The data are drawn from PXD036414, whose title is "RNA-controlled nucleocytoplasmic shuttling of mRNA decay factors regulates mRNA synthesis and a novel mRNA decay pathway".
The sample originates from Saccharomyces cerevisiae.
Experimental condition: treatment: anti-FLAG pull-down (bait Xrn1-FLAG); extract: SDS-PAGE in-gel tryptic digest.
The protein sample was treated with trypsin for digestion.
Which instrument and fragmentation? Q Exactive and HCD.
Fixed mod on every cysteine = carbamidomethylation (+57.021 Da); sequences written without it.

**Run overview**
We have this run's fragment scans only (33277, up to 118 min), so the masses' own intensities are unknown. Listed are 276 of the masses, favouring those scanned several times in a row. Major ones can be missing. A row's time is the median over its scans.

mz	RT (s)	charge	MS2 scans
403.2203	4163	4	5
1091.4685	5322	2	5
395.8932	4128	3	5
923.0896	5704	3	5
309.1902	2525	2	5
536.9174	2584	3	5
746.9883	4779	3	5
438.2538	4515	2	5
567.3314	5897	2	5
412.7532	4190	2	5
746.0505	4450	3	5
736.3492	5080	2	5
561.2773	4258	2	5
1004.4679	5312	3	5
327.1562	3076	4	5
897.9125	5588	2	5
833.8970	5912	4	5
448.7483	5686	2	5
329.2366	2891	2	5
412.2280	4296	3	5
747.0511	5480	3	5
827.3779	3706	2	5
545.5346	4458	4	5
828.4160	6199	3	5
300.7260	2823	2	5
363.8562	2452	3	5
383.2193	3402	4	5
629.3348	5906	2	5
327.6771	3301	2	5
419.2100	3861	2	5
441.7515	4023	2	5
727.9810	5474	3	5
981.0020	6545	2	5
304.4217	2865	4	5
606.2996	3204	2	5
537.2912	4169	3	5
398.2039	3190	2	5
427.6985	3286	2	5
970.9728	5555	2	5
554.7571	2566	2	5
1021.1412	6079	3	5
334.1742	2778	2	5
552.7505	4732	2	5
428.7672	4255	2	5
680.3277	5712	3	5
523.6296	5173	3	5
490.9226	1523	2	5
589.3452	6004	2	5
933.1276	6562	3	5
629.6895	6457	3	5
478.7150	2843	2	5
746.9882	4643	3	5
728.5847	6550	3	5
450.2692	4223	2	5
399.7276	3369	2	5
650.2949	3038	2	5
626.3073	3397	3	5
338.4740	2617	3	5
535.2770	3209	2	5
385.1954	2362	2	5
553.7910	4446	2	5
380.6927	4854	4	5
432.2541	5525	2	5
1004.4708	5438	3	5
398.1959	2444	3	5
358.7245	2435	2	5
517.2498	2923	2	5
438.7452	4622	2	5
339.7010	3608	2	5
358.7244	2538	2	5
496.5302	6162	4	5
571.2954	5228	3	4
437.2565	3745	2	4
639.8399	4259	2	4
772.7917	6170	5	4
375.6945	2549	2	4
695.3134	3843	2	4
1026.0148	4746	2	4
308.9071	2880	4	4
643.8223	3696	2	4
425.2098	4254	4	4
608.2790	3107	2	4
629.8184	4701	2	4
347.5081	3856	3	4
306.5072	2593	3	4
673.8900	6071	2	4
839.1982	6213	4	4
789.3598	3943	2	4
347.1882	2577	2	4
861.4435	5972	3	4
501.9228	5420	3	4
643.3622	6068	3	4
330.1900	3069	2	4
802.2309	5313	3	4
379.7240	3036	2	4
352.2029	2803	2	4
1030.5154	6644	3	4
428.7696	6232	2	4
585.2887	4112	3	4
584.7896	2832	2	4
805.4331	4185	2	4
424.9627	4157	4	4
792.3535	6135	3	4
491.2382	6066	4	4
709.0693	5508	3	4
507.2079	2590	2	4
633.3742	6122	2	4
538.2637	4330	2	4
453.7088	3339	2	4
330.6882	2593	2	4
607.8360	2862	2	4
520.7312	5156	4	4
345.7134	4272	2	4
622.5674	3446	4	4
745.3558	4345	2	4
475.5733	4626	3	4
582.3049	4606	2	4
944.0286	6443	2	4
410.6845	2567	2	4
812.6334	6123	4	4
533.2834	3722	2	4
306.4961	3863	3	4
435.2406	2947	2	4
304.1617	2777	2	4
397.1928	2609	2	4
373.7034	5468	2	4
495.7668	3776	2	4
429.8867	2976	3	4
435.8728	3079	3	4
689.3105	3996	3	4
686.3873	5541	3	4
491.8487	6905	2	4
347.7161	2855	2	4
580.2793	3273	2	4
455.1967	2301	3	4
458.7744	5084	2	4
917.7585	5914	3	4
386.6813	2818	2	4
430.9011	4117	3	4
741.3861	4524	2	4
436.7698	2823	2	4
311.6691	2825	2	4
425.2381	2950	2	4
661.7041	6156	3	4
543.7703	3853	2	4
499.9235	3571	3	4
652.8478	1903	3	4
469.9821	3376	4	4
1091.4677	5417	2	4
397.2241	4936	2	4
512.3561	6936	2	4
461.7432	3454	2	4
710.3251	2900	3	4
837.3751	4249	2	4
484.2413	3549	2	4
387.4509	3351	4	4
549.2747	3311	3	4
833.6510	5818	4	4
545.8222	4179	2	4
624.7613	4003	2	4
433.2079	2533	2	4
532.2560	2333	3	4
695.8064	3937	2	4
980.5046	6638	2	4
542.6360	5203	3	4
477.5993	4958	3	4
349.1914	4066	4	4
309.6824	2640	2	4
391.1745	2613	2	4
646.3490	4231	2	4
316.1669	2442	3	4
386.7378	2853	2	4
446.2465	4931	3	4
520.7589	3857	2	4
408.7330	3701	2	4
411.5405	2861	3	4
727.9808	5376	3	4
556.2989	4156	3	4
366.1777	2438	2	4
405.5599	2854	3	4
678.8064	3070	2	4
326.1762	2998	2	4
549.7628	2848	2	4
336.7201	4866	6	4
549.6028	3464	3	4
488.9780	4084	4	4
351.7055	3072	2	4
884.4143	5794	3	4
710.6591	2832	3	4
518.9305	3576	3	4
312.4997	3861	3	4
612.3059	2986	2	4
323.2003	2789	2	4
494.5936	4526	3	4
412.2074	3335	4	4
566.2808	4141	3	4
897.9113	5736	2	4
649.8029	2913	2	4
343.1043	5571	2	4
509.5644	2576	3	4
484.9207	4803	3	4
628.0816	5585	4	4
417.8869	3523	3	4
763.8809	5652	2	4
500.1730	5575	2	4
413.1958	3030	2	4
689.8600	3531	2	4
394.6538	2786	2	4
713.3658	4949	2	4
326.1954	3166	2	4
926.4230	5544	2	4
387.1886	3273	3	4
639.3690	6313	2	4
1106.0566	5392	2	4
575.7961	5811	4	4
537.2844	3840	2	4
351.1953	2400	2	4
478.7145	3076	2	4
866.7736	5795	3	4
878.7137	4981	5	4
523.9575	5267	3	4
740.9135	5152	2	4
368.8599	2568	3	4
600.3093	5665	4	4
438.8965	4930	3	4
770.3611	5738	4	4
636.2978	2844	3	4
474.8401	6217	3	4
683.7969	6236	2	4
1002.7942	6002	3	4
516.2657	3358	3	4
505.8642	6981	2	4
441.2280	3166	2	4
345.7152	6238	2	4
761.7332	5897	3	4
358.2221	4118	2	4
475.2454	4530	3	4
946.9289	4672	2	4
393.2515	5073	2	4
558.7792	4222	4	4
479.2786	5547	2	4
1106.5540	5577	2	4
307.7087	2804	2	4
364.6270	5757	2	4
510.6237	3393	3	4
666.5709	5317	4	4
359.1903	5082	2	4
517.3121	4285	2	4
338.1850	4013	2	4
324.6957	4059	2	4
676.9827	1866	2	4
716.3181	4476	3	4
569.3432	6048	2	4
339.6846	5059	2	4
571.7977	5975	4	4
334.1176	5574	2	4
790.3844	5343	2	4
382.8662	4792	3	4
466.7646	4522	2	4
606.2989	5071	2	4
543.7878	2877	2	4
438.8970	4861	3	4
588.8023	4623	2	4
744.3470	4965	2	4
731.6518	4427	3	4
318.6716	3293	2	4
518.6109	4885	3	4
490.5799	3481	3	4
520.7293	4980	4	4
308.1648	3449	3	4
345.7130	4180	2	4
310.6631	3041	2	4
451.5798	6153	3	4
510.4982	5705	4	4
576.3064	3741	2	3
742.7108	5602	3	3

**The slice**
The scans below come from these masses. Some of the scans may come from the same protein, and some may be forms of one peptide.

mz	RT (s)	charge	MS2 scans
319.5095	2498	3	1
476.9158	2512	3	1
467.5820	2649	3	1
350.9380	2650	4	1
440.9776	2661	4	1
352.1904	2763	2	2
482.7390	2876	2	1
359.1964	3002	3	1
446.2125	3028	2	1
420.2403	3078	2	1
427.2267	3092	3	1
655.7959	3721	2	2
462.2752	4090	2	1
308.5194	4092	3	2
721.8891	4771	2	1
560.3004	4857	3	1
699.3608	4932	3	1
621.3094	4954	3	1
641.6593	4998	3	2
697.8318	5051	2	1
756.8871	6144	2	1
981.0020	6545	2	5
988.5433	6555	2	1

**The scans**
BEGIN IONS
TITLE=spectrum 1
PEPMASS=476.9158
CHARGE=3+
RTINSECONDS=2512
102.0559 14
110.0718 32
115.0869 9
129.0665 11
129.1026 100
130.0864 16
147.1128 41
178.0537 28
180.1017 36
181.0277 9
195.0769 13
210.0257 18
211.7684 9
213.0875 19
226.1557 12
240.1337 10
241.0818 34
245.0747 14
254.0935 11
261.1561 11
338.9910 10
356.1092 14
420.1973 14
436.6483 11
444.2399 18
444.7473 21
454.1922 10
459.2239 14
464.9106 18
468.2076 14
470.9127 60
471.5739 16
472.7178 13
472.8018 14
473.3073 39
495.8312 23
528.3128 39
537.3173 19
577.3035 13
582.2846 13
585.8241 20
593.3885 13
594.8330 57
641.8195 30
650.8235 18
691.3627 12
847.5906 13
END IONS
First choice: [-17.0265]-QEDENTKKPTKK (confidence 90%)
From: Nucleolar protein 12 (NOP12, Q08208)
Annotated peaks:
102.0559,immonium E
129.1026,y1-H2O
130.0864,y1-NH3
147.1128,y1
213.0875,a2
226.1557,KP internal
241.0818,b2
245.0747,ED internal
356.1092,b3
470.9127,precursor-H2O+++
472.8018,y8++
473.3073,y4
528.3128,y9-H2O++
537.3173,y9++
585.8241,y10-H2O++
594.8330,y10++
641.8195,b11++

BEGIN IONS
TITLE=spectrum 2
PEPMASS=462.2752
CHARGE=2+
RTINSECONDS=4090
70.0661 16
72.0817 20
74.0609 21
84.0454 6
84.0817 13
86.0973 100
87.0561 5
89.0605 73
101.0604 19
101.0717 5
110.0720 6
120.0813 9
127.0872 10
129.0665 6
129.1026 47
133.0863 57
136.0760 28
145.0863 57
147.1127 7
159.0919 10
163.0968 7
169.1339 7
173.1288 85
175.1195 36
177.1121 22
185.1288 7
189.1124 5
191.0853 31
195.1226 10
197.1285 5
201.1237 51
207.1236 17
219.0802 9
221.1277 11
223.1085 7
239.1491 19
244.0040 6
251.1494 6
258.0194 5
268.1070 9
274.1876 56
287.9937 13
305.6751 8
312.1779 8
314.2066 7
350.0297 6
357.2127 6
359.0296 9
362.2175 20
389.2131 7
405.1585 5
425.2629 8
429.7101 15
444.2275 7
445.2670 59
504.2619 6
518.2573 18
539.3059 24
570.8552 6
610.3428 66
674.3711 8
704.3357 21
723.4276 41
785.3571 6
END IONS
First choice: SLIANIHR (confidence 99%)
From: 25S rRNA (cytosine(2870)-C(5))-methyltransferase (NOP2, P40991)
Annotated peaks:
86.0973,immonium L/I
87.0561,immonium N
110.0720,immonium H
173.1288,a2
175.1195,y1
201.1237,b2
305.6751,y5++
312.1779,y2
314.2066,b3
362.2175,y6++
425.2629,y3
539.3059,y4
610.3428,y5
723.4276,y6

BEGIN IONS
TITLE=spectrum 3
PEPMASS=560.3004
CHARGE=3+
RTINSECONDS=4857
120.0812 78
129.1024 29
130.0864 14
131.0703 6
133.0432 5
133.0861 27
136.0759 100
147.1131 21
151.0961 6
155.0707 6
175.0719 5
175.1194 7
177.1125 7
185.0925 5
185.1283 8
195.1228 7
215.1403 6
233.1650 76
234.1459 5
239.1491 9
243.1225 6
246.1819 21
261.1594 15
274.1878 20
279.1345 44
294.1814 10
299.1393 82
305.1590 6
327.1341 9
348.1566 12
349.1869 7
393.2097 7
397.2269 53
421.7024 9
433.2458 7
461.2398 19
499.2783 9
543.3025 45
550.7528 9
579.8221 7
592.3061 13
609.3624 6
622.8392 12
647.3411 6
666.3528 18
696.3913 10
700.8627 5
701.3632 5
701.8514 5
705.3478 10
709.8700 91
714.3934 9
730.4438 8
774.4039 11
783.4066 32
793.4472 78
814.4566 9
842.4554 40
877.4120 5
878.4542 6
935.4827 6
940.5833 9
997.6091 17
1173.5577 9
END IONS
First choice: LFSSSCGPINKLEVK (confidence 99%)
From: Nucleolar protein 12 (NOP12, Q08208)
Annotated peaks:
120.0812,immonium F
129.1024,y1-H2O
130.0864,y1-NH3
133.0432,immonium C(cam)
147.1131,y1
233.1650,a2
246.1819,y2
261.1594,b2
622.8392,y11++
666.3528,y12++
700.8627,y13-H2O++
701.3632,y13-NH3++
709.8700,y13++
730.4438,y6
774.4039,y14-H2O++
783.4066,y14++
940.5833,y8
997.6091,y9

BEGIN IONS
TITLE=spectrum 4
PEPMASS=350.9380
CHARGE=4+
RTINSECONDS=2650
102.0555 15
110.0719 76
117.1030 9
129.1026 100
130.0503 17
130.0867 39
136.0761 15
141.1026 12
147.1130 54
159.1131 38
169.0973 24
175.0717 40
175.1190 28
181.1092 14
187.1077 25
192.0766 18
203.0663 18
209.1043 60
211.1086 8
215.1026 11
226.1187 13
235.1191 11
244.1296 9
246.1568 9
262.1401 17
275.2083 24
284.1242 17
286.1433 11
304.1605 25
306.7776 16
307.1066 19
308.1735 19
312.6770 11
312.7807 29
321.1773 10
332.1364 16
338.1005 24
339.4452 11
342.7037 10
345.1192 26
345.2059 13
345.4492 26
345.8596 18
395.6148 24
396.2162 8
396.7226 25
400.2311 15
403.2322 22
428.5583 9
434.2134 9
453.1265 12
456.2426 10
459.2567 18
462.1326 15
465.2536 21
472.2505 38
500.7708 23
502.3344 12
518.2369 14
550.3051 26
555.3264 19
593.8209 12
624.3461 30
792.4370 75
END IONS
First choice: VDSVAHPAPHDKK (confidence 99%)
From: Nucleolar protein 12 (NOP12, Q08208)
Annotated peaks:
110.0719,immonium H
129.1026,y1-H2O
130.0867,y1-NH3
147.1130,y1
187.1077,a2
215.1026,b2
275.2083,y2
284.1242,b3-H2O
304.1605,y5-NH3++
308.1735,VAH internal
312.6770,y5++
396.2162,y11+++
396.7226,y7++
456.2426,y8-H2O++
465.2536,y8++
500.7708,y9++
518.2369,PAPHD internal
550.3051,y10++
593.8209,y11++
624.3461,y5
792.4370,y7

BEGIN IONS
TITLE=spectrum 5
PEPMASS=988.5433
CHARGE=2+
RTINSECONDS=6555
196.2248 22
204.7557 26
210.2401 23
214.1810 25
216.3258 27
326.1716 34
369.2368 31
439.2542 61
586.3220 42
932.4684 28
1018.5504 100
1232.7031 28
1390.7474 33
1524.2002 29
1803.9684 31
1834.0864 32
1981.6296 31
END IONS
First choice: [-17.0265]-QTLLFSATLPNSLVDFVK (confidence 90%)
From: ATP-dependent RNA helicase DBP10 (DBP10, Q12389)
Annotated peaks:
326.1716,b3
439.2542,b4
586.3220,b5
1018.5504,y9
1232.7031,y11
1390.7474,y13

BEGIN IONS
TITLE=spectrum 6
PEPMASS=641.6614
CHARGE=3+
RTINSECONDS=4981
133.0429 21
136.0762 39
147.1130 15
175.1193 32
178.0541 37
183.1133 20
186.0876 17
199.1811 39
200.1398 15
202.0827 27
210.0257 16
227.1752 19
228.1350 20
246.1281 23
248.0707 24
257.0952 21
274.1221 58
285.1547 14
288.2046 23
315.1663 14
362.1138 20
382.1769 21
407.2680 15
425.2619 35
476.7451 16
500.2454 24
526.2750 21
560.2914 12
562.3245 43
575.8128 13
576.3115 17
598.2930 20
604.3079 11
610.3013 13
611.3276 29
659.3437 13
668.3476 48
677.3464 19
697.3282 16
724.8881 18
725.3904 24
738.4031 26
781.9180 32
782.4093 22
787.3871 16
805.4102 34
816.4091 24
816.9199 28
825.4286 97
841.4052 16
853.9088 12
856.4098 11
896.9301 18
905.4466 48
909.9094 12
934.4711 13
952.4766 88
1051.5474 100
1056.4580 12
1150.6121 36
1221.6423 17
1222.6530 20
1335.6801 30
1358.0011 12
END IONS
First choice: ICSNLNAVVFQDHHLR (confidence 99%)
From: Nucleolar protein 12 (NOP12, Q08208)
Annotated peaks:
133.0429,immonium C(cam)
175.1193,y1
186.0876,NA internal
200.1398,NL-CO internal
202.0827,SN internal
228.1350,NL internal
246.1281,a2
248.0707,CS internal
274.1221,b2
285.1547,NAV internal
288.2046,y2
315.1663,SNL internal
362.1138,CSN internal
425.2619,y3
476.7451,y7++
526.2750,y8++
562.3245,y4
575.8128,y9++
576.3115,y9++ isotope
611.3276,y10++
659.3437,y5-H2O
668.3476,y11++
677.3464,y5
724.8881,y12++
725.3904,y12++ isotope
781.9180,y13++
787.3871,y6-H2O
805.4102,y6
816.4091,y14-H2O++
816.9199,y14-NH3++
825.4286,y14++
896.9301,y15-NH3++
905.4466,y15++
934.4711,y7-H2O
952.4766,y7
1051.5474,y8
1150.6121,y9
1221.6423,y10
1222.6530,y10 isotope
1335.6801,y11

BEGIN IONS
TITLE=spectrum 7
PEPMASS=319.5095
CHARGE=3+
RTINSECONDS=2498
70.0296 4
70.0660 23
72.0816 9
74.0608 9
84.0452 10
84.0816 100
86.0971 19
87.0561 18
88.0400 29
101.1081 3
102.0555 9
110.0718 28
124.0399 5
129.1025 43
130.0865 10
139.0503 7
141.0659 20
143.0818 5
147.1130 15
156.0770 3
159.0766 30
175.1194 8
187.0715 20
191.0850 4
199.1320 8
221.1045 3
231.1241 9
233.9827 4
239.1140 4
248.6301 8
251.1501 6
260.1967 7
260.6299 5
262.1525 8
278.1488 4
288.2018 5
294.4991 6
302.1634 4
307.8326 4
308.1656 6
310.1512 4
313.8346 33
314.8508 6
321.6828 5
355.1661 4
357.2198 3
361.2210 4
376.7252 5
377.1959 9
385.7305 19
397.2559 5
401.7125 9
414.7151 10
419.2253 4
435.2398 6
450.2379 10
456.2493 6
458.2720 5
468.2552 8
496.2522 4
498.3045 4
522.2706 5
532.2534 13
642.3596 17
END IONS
First choice: KGEGSTHLK (confidence 99%)
From: Nucleolar protein 12 (NOP12, Q08208)
Annotated peaks:
74.0608,y1++
84.0452,immonium E-H2O
84.0816,immonium K-NH3
86.0971,immonium L/I
101.1081,a1
102.0555,immonium E
110.0718,immonium H
129.1025,y1-H2O
130.0865,y1-NH3
147.1130,y1
199.1320,y3++
260.1967,y2
313.8346,precursor-NH3+++
321.6828,y6++
355.1661,b4-NH3
377.1959,y7-H2O++
397.2559,y3
414.7151,y8++
498.3045,y4
642.3596,y6

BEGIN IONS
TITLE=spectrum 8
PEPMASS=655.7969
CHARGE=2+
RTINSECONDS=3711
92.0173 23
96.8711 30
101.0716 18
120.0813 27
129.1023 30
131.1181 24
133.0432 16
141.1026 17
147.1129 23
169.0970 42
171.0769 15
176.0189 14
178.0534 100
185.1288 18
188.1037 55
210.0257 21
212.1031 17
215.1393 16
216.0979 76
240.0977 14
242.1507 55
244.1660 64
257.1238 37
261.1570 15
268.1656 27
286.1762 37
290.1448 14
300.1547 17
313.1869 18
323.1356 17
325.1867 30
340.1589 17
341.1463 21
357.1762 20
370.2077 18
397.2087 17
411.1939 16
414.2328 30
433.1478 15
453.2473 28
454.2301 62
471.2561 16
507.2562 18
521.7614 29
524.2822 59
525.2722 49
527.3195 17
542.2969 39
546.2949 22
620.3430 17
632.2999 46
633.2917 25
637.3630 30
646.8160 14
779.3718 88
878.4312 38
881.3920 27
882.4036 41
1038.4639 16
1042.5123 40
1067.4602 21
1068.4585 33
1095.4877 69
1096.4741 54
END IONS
First choice: NTGCVFANDANK (confidence 99%)
From: 25S rRNA (cytosine(2870)-C(5))-methyltransferase (NOP2, P40991)
Annotated peaks:
120.0813,immonium F
129.1023,y1-H2O
133.0432,immonium C(cam)
147.1129,y1
188.1037,a2
216.0979,b2
261.1570,y2
433.1478,b4
632.2999,y6
779.3718,y7
878.4312,y8
1038.4639,y9
1095.4877,y10

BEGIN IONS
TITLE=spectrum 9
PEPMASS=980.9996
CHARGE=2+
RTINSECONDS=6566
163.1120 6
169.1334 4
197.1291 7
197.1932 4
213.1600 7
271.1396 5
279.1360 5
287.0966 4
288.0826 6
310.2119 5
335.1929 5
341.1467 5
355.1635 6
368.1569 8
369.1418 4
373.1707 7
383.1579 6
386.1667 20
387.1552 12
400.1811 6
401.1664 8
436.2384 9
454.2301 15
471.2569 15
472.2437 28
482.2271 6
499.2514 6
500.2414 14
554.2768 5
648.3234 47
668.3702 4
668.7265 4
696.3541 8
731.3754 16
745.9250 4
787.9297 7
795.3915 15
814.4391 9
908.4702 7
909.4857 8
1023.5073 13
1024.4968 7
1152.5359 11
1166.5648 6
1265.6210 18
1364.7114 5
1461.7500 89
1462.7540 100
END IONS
First choice: no peptide assigned

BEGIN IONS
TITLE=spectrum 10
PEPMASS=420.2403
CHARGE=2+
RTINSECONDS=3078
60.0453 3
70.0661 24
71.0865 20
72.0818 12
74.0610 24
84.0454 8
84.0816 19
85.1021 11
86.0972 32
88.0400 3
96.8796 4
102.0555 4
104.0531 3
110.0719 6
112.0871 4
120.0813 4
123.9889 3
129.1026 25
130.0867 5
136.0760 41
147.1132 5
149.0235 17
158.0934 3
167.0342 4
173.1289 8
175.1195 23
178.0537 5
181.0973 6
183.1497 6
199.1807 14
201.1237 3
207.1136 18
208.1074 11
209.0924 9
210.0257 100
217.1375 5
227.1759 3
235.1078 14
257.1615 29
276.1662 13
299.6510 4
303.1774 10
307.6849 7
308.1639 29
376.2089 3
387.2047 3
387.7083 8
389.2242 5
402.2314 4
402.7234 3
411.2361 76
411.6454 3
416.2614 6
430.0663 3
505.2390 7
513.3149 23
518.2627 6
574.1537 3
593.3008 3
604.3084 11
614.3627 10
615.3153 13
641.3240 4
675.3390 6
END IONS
First choice: QPTPIQR (confidence 98%)
From: ATP-dependent RNA helicase DBP10 (DBP10, Q12389)
Annotated peaks:
70.0661,immonium P
74.0610,immonium T
84.0454,immonium Q-NH3
86.0972,immonium L/I
112.0871,immonium R-NH3
158.0934,y1-NH3
175.1195,y1
208.1074,b2-H2O
209.0924,b2-NH3
257.1615,y4++
303.1774,y2
307.6849,y5++
411.2361,precursor-H2O++
416.2614,y3
513.3149,y4
614.3627,y5

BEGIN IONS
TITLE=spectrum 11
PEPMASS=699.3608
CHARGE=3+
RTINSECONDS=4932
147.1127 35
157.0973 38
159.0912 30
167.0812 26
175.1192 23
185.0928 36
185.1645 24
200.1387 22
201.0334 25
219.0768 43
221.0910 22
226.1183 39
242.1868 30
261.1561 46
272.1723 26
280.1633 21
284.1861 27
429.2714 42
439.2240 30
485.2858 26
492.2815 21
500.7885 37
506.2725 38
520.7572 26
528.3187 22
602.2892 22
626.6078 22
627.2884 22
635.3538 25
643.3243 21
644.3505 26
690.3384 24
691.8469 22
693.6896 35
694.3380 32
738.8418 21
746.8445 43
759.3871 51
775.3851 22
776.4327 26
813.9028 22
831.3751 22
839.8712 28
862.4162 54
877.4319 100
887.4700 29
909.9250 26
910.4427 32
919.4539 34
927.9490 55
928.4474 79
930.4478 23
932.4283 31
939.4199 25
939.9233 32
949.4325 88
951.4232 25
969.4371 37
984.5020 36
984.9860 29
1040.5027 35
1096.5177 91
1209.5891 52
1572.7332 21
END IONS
First choice: KIESSVDKLFSSSCGPINK (confidence 99%)
From: Nucleolar protein 12 (NOP12, Q08208)
Annotated peaks:
147.1127,y1
242.1868,b2
261.1561,y2
492.2815,b9-NH3++
500.7885,b9++
528.3187,y5
644.3505,b6
693.6896,precursor-NH3+++
759.3871,b7
775.3851,y7
862.4162,y8
887.4700,b8
927.9490,y17++
928.4474,y17++ isotope
932.4283,y9-NH3
949.4325,y9
984.5020,y18++
1096.5177,y10
1209.5891,y11

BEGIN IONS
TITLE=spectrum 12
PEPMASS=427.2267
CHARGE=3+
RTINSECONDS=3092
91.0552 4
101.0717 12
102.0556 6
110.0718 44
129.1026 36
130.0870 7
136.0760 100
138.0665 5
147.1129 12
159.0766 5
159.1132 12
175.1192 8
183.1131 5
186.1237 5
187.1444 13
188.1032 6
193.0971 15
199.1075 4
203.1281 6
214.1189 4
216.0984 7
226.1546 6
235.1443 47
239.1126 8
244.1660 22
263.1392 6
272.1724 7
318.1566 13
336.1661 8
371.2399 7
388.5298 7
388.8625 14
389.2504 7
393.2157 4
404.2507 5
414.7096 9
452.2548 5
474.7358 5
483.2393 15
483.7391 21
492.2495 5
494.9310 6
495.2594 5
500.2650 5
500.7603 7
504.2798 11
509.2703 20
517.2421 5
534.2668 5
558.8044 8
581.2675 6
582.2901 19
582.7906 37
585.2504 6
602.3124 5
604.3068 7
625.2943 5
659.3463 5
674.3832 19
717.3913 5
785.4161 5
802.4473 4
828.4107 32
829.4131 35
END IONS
First choice: YVNTQGIDNKK (confidence 99%)
From: ATP-dependent RNA helicase DBP10 (DBP10, Q12389)
Annotated peaks:
101.0717,immonium Q
129.1026,y1-H2O
130.0870,y1-NH3
136.0760,immonium Y
147.1129,y1
235.1443,a2
263.1392,b2
371.2399,y3-H2O
389.2504,y3
393.2157,y7-NH3++
500.2650,y9-H2O++
500.7603,y9-NH3++
504.2798,y4
509.2703,y9++
558.8044,y10++
674.3832,y6
785.4161,y7-NH3
802.4473,y7

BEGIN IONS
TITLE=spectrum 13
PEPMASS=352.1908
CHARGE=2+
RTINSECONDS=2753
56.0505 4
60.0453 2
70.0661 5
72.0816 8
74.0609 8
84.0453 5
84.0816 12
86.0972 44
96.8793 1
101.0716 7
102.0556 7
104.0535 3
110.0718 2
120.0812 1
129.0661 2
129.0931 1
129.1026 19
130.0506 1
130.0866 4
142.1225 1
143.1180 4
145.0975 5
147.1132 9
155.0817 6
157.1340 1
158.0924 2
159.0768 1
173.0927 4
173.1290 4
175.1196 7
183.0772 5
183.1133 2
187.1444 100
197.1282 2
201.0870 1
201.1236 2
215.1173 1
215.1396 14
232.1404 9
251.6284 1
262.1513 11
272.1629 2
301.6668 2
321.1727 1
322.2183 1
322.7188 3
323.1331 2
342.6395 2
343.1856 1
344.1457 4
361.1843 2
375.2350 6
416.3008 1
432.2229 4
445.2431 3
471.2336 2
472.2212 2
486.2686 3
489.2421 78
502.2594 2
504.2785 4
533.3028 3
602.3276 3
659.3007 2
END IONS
First choice: TLGAEGR (confidence 99%)
From: 25S rRNA (cytosine(2870)-C(5))-methyltransferase (NOP2, P40991)
Annotated peaks:
74.0609,a1
84.0453,immonium E-H2O
86.0972,immonium L/I
101.0716,GA-CO internal
102.0556,immonium E
129.0661,GA internal
158.0924,y1-NH3
173.0927,AE-CO internal
175.1196,y1
183.0772,AE-H2O internal
187.1444,a2
197.1282,b2-H2O
201.0870,AE internal
215.1173,y2-NH3
215.1396,b2
232.1404,y2
272.1629,b3
301.6668,y6++
343.1856,precursor-H2O++
361.1843,y3
432.2229,y4
471.2336,y5-H2O
472.2212,y5-NH3
489.2421,y5
602.3276,y6

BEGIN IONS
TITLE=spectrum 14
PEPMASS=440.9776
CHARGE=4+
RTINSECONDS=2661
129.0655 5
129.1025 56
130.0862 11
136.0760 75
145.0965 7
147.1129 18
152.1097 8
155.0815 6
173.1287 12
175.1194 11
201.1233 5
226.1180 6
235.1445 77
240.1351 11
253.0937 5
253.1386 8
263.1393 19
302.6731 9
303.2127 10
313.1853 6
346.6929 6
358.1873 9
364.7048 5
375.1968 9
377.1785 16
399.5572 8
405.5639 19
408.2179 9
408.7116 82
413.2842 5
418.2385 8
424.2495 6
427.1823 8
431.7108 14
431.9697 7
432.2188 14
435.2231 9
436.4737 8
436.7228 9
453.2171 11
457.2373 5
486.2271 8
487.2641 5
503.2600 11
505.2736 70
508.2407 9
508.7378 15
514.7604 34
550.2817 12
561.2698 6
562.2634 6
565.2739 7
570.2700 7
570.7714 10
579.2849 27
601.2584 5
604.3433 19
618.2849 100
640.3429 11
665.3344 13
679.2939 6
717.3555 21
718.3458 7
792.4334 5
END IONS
First choice: GKRPSTTQGDEVSDRK (confidence 99%)
From: 25S rRNA (cytosine(2870)-C(5))-methyltransferase (NOP2, P40991)
Annotated peaks:
129.1025,y1-H2O
130.0862,y1-NH3
147.1129,y1
152.1097,y2++
253.1386,y4++
302.6731,y5++
303.2127,y2
358.1873,y6-H2O++
364.7048,b7++
418.2385,y3
436.4737,precursor-H2O++++
436.7228,precursor-NH3++++
453.2171,y8++
457.2373,b9++
487.2641,y4-H2O
505.2736,y4
508.2407,y9-H2O++
508.7378,y9-NH3++
514.7604,b10++
570.2700,b11-H2O++
570.7714,b11-NH3++
579.2849,b11++
604.3433,y5
618.2849,y11++

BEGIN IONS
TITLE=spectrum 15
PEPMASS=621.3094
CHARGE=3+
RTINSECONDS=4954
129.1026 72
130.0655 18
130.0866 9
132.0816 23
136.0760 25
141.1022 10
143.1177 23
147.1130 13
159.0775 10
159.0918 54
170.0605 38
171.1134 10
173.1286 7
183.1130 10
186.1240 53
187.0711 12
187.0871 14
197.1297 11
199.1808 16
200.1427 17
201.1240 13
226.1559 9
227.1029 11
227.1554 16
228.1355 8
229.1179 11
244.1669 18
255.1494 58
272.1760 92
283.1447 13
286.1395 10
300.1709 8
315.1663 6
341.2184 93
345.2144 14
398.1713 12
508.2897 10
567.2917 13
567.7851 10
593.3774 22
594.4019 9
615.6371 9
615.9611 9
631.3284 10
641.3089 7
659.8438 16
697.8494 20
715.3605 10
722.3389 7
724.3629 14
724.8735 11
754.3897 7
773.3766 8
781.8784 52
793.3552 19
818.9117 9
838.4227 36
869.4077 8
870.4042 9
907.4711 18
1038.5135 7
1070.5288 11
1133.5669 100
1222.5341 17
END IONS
First choice: WIDEGKPEYQFQPPK (confidence 99%)
From: ATP-dependent RNA helicase DBP10 (DBP10, Q12389)
Annotated peaks:
129.1026,y1-H2O
130.0866,y1-NH3
136.0760,immonium Y
147.1130,y1
159.0775,EG-CO internal
159.0918,immonium W
171.1134,y3++
186.1240,GK internal
187.0711,EG internal
201.1240,ID-CO internal
226.1559,y2-H2O
227.1029,PE internal
229.1179,ID internal
244.1669,y2
272.1760,a2
300.1709,b2
315.1663,EGK internal
341.2184,y3
567.2917,y9++
615.6371,precursor-NH3+++
631.3284,y10++
659.8438,y11++
715.3605,y12-H2O++
724.3629,y12++
781.8784,y13++
793.3552,PEYQFQ internal
838.4227,y14++
907.4711,y7
1133.5669,y9

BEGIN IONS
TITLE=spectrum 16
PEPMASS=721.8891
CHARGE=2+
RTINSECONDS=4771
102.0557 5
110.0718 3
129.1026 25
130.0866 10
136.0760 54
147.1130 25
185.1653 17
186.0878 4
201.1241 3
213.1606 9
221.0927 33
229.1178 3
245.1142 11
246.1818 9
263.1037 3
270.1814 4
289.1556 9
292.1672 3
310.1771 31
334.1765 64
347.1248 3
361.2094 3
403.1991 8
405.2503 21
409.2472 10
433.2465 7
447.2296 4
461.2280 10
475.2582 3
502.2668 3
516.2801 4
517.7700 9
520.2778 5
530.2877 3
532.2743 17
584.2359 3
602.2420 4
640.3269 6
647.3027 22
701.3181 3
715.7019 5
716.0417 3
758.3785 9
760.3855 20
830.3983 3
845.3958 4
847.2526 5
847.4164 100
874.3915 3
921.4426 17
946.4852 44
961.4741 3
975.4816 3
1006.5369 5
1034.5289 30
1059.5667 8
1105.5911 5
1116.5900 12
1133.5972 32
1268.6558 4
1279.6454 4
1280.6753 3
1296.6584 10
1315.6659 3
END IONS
First choice: SRDTINAYIVYK (confidence 90%)
From: Nucleolar protein 12 (NOP12, Q08208)
Annotated peaks:
129.1026,y1-H2O
130.0866,y1-NH3
136.0760,immonium Y
147.1130,y1
292.1672,y2-H2O
310.1771,y2
409.2472,y3
461.2280,b8++
517.7700,b9++
640.3269,b11-NH3++
758.3785,b7
921.4426,b8
1006.5369,a9
1034.5289,b9
1133.5972,b10
1279.6454,b11-NH3
1296.6584,b11

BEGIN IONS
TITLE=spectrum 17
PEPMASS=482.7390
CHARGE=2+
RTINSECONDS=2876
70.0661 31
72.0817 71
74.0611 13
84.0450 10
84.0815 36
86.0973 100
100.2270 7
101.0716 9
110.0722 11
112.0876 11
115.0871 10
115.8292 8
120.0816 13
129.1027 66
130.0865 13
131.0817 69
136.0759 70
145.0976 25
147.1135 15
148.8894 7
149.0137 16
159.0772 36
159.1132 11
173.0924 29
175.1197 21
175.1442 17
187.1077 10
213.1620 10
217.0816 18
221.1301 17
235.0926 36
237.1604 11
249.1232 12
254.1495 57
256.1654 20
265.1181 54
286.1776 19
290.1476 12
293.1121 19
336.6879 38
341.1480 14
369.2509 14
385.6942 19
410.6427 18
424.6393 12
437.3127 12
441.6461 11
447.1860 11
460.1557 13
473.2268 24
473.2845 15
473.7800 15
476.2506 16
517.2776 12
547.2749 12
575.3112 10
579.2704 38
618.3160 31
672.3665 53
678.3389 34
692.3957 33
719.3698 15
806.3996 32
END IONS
First choice: SASTTNLDR (confidence 95%)
From: Ubiquitin ligase-binding protein BUL2 (BUL2, Q03758)
Annotated peaks:
74.0611,immonium T
86.0973,immonium L/I
112.0876,immonium R-NH3
131.0817,a2
159.0772,b2
175.1197,y1
290.1476,y2
517.2776,y4
618.3160,y5
719.3698,y6
806.3996,y7

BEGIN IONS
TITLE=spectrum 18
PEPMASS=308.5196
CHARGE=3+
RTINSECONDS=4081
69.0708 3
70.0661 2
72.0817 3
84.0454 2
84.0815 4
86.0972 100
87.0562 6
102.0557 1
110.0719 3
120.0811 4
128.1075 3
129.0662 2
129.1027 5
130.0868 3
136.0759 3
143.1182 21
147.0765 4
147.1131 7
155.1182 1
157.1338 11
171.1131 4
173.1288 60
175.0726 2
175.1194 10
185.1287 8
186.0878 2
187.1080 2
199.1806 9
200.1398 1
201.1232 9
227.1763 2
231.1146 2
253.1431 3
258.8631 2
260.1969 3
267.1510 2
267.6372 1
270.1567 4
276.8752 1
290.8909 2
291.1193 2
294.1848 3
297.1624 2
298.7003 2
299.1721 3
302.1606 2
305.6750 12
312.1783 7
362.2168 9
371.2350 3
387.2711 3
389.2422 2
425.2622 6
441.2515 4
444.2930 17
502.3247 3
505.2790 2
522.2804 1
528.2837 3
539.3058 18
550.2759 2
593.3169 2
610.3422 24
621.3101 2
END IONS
The same neutral mass as scan 2, at another charge and at about the same time. The peaks in common include scan 2's b2, y1, y2, y3, y4, y5, y5++ and y6++.
First choice: SLIANIHR (confidence 99%)
From: 25S rRNA (cytosine(2870)-C(5))-methyltransferase (NOP2, P40991)
Annotated peaks:
86.0972,immonium L/I
87.0562,immonium N
110.0719,immonium H
157.1338,IA-CO internal
173.1288,a2
175.1194,y1
185.1287,IA internal
186.0878,AN internal
199.1806,LI-CO internal
201.1232,b2
227.1763,LI internal
270.1567,y4++
297.1624,y5-NH3++
299.1721,IAN internal
305.6750,y5++
312.1783,y2
362.2168,y6++
425.2622,y3
522.2804,y4-NH3
539.3058,y4
593.3169,y5-NH3
610.3422,y5

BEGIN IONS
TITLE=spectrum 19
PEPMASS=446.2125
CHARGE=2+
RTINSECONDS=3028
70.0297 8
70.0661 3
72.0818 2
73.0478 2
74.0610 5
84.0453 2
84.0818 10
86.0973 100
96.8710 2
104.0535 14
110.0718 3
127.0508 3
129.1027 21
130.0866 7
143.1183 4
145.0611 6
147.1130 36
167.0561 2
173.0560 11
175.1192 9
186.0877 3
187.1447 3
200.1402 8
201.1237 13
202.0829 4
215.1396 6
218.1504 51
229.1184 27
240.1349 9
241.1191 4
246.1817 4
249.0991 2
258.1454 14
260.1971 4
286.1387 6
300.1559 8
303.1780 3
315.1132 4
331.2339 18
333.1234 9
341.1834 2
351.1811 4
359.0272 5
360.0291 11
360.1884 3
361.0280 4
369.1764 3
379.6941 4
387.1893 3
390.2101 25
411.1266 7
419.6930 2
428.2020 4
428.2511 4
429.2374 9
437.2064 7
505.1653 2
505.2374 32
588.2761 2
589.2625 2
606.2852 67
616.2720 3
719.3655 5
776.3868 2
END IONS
First choice: N[+0.9840]GLTDSQR (confidence 99%)
From: Nucleolar protein 12 (NOP12, Q08208)
Annotated peaks:
74.0610,immonium T
84.0453,immonium Q-NH3
86.0973,immonium L/I
145.0611,a2
173.0560,b2
175.1192,y1
187.1447,LT-CO internal
215.1396,LT internal
258.1454,a3
286.1387,b3
303.1780,y2
351.1811,y6-H2O++
360.1884,y6++
369.1764,b4-H2O
379.6941,y7-H2O++
387.1893,b4
390.2101,y3
437.2064,precursor-H2O++
505.2374,y4
588.2761,y5-H2O
589.2625,y5-NH3
606.2852,y5
719.3655,y6
776.3868,y7

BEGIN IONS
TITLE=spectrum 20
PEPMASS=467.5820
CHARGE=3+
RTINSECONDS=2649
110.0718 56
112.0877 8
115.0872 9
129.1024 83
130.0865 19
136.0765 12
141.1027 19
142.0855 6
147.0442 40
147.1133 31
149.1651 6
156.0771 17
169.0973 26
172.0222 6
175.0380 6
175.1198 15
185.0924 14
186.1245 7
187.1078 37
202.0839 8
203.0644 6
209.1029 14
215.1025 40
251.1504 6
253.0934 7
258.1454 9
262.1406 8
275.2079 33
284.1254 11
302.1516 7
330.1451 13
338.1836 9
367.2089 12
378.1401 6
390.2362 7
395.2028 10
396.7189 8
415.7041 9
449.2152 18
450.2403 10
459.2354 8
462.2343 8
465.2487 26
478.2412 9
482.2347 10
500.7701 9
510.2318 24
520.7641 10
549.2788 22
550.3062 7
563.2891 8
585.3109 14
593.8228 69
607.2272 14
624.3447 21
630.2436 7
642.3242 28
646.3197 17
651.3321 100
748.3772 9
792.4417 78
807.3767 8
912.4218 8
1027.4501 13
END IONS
Same neutral mass as scan 4, at another charge and at about the same time. Shared peaks include that scan's y2, y5, y7, y7++, y8++, y9++, y10++ and y11++.
First choice: VDSVAHPAPHDKK (confidence 99%)
From: Nucleolar protein 12 (NOP12, Q08208)
Annotated peaks:
110.0718,immonium H
129.1024,y1-H2O
130.0865,y1-NH3
141.1027,PA-CO internal
147.1133,y1
169.0973,PA internal
187.1078,a2
203.0644,DS internal
209.1029,AH internal
215.1025,b2
253.0934,HD internal
258.1454,SVA internal
275.2079,y2
284.1254,b3-H2O
390.2362,y3
395.2028,SVAH internal
396.7189,y7++
465.2487,y8++
478.2412,PHDK internal
500.7701,y9++
550.3062,y10++
585.3109,y11-NH3++
593.8228,y11++
624.3447,y5
642.3242,y12-H2O++
651.3321,y12++
792.4417,y7

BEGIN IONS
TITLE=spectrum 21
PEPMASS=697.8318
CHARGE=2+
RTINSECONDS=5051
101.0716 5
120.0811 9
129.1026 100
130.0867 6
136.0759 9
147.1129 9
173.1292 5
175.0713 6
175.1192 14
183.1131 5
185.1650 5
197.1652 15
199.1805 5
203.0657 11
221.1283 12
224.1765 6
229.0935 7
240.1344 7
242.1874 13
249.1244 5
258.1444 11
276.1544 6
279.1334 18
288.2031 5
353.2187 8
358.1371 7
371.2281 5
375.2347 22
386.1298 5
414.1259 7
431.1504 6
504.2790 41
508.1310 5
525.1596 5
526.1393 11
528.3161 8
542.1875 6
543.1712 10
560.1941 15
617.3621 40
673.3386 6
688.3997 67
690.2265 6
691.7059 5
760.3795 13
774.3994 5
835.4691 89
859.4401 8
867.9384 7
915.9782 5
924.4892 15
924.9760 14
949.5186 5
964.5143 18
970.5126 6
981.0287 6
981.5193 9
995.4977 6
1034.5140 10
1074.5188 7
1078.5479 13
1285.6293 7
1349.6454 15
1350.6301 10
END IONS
First choice: SDNNEFAIESIR (confidence 99%)
From: Nucleolar protein 12 (NOP12, Q08208)
Annotated peaks:
120.0811,immonium F
175.0713,a2
175.1192,y1
203.0657,b2
229.0935,NN internal
288.2031,y2
358.1371,NNE internal
375.2347,y3
414.1259,b4-NH3
431.1504,b4
504.2790,y4
542.1875,b5-H2O
543.1712,b5-NH3
560.1941,b5
617.3621,y5
688.3997,y6
835.4691,y7
964.5143,y8
1078.5479,y9

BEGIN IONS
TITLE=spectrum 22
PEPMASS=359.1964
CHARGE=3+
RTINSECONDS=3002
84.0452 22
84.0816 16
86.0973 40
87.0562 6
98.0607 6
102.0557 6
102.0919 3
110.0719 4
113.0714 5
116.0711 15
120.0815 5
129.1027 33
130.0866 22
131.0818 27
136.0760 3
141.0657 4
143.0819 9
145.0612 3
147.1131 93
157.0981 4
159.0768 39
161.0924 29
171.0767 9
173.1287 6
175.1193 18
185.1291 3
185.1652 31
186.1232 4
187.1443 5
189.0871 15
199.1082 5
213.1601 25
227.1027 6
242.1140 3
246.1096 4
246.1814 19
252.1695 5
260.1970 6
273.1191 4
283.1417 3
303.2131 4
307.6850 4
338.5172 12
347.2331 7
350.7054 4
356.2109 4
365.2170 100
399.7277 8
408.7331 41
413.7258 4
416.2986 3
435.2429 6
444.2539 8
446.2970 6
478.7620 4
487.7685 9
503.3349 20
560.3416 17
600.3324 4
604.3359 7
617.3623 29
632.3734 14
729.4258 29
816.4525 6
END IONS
First choice: TSASPESLKR (confidence 99%)
From: ATP-dependent RNA helicase DBP10 (DBP10, Q12389)
Annotated peaks:
84.0452,immonium E-H2O
84.0816,immonium K-NH3
86.0973,immonium L/I
102.0557,immonium E
131.0818,SA-CO internal
141.0657,SA-H2O internal
159.0768,SA internal
161.0924,a2
171.0767,b2-H2O
175.1193,y1
189.0871,b2
199.1082,PE-CO internal
227.1027,PE internal
242.1140,b3-H2O
246.1096,SAS internal
252.1695,y4++
303.2131,y2
307.6850,y5-H2O++
356.2109,y6-H2O++
365.2170,y6++
399.7277,y7-H2O++
408.7331,y7++
416.2986,y3
435.2429,y8-H2O++
444.2539,y8++
478.7620,y9-H2O++
487.7685,y9++
503.3349,y4
632.3734,y5
729.4258,y6
816.4525,y7

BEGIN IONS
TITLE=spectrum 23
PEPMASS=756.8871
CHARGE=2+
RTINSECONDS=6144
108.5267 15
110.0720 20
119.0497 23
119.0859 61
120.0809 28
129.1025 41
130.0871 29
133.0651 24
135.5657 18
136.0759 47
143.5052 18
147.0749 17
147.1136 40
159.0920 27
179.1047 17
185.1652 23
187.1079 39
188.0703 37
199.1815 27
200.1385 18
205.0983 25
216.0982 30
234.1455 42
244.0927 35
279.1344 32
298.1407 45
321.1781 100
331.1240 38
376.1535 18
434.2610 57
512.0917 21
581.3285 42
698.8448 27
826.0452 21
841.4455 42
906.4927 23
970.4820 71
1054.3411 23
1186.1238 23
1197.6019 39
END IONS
First choice: VSENLEM[+15.9949]LFLSSK (confidence 99%)
From: ATP-dependent RNA helicase DBP10 (DBP10, Q12389)
Annotated peaks:
120.0809,immonium F
129.1025,y1-H2O
130.0871,y1-NH3
147.1136,y1
187.1079,b2
216.0982,EN-CO internal
234.1455,y2
244.0927,EN internal
298.1407,b3-H2O
321.1781,y3
331.1240,SEN internal
434.2610,y4
581.3285,y5
698.8448,y12-NH3++
841.4455,y7
906.4927,y8-CH4SO
970.4820,y8
1197.6019,y10

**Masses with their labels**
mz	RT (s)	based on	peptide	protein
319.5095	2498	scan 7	KGEGSTHLK	NOP12
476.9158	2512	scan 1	[-17.0265]-QEDENTKKPTKK	NOP12
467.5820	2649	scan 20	VDSVAHPAPHDKK	NOP12
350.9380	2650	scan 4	VDSVAHPAPHDKK	NOP12
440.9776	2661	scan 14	GKRPSTTQGDEVSDRK	NOP2
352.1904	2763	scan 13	TLGAEGR	NOP2
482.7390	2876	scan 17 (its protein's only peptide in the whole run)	SASTTNLDR	BUL2 (rests on one peptide)
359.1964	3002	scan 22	TSASPESLKR	DBP10
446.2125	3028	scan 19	N[+0.9840]GLTDSQR	NOP12
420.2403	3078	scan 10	QPTPIQR	DBP10
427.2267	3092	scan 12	YVNTQGIDNKK	DBP10
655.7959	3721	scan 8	NTGCVFANDANK	NOP2
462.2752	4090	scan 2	SLIANIHR	NOP2
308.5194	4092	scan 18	SLIANIHR	NOP2
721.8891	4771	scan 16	SRDTINAYIVYK	NOP12
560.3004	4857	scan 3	LFSSSCGPINKLEVK	NOP12
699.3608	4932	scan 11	KIESSVDKLFSSSCGPINK	NOP12
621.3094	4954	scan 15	WIDEGKPEYQFQPPK	DBP10
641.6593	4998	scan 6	ICSNLNAVVFQDHHLR	NOP12
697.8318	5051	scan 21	SDNNEFAIESIR	NOP12
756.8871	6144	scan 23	VSENLEM[+15.9949]LFLSSK	DBP10
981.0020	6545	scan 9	unassigned	-
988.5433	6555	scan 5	[-17.0265]-QTLLFSATLPNSLVDFVK	DBP10

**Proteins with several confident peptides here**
- Scans 1, 3, 4, 6, 7, 11, 16, 19, 20 and 21: 9 peptides of Nucleolar protein 12 (NOP12, Q08208). These scans cover residues 16-38, 196-207, 231-242, 250-278, 349-360, 385-392 and 423-431 of its 459 residues.
- Scans 2, 8, 13, 14 and 18: 4 peptides of 25S rRNA (cytosine(2870)-C(5))-methyltransferase (NOP2, P40991). These scans cover residues 34-49, 216-222, 369-380 and 385-392 of its 618 residues.
- Scans 5, 10, 12, 15, 22 and 23: 6 peptides of ATP-dependent RNA helicase DBP10 (DBP10, Q12389). These scans cover residues 159-165, 314-331, 348-360, 572-586, 639-648 and 845-855 of its 995 residues.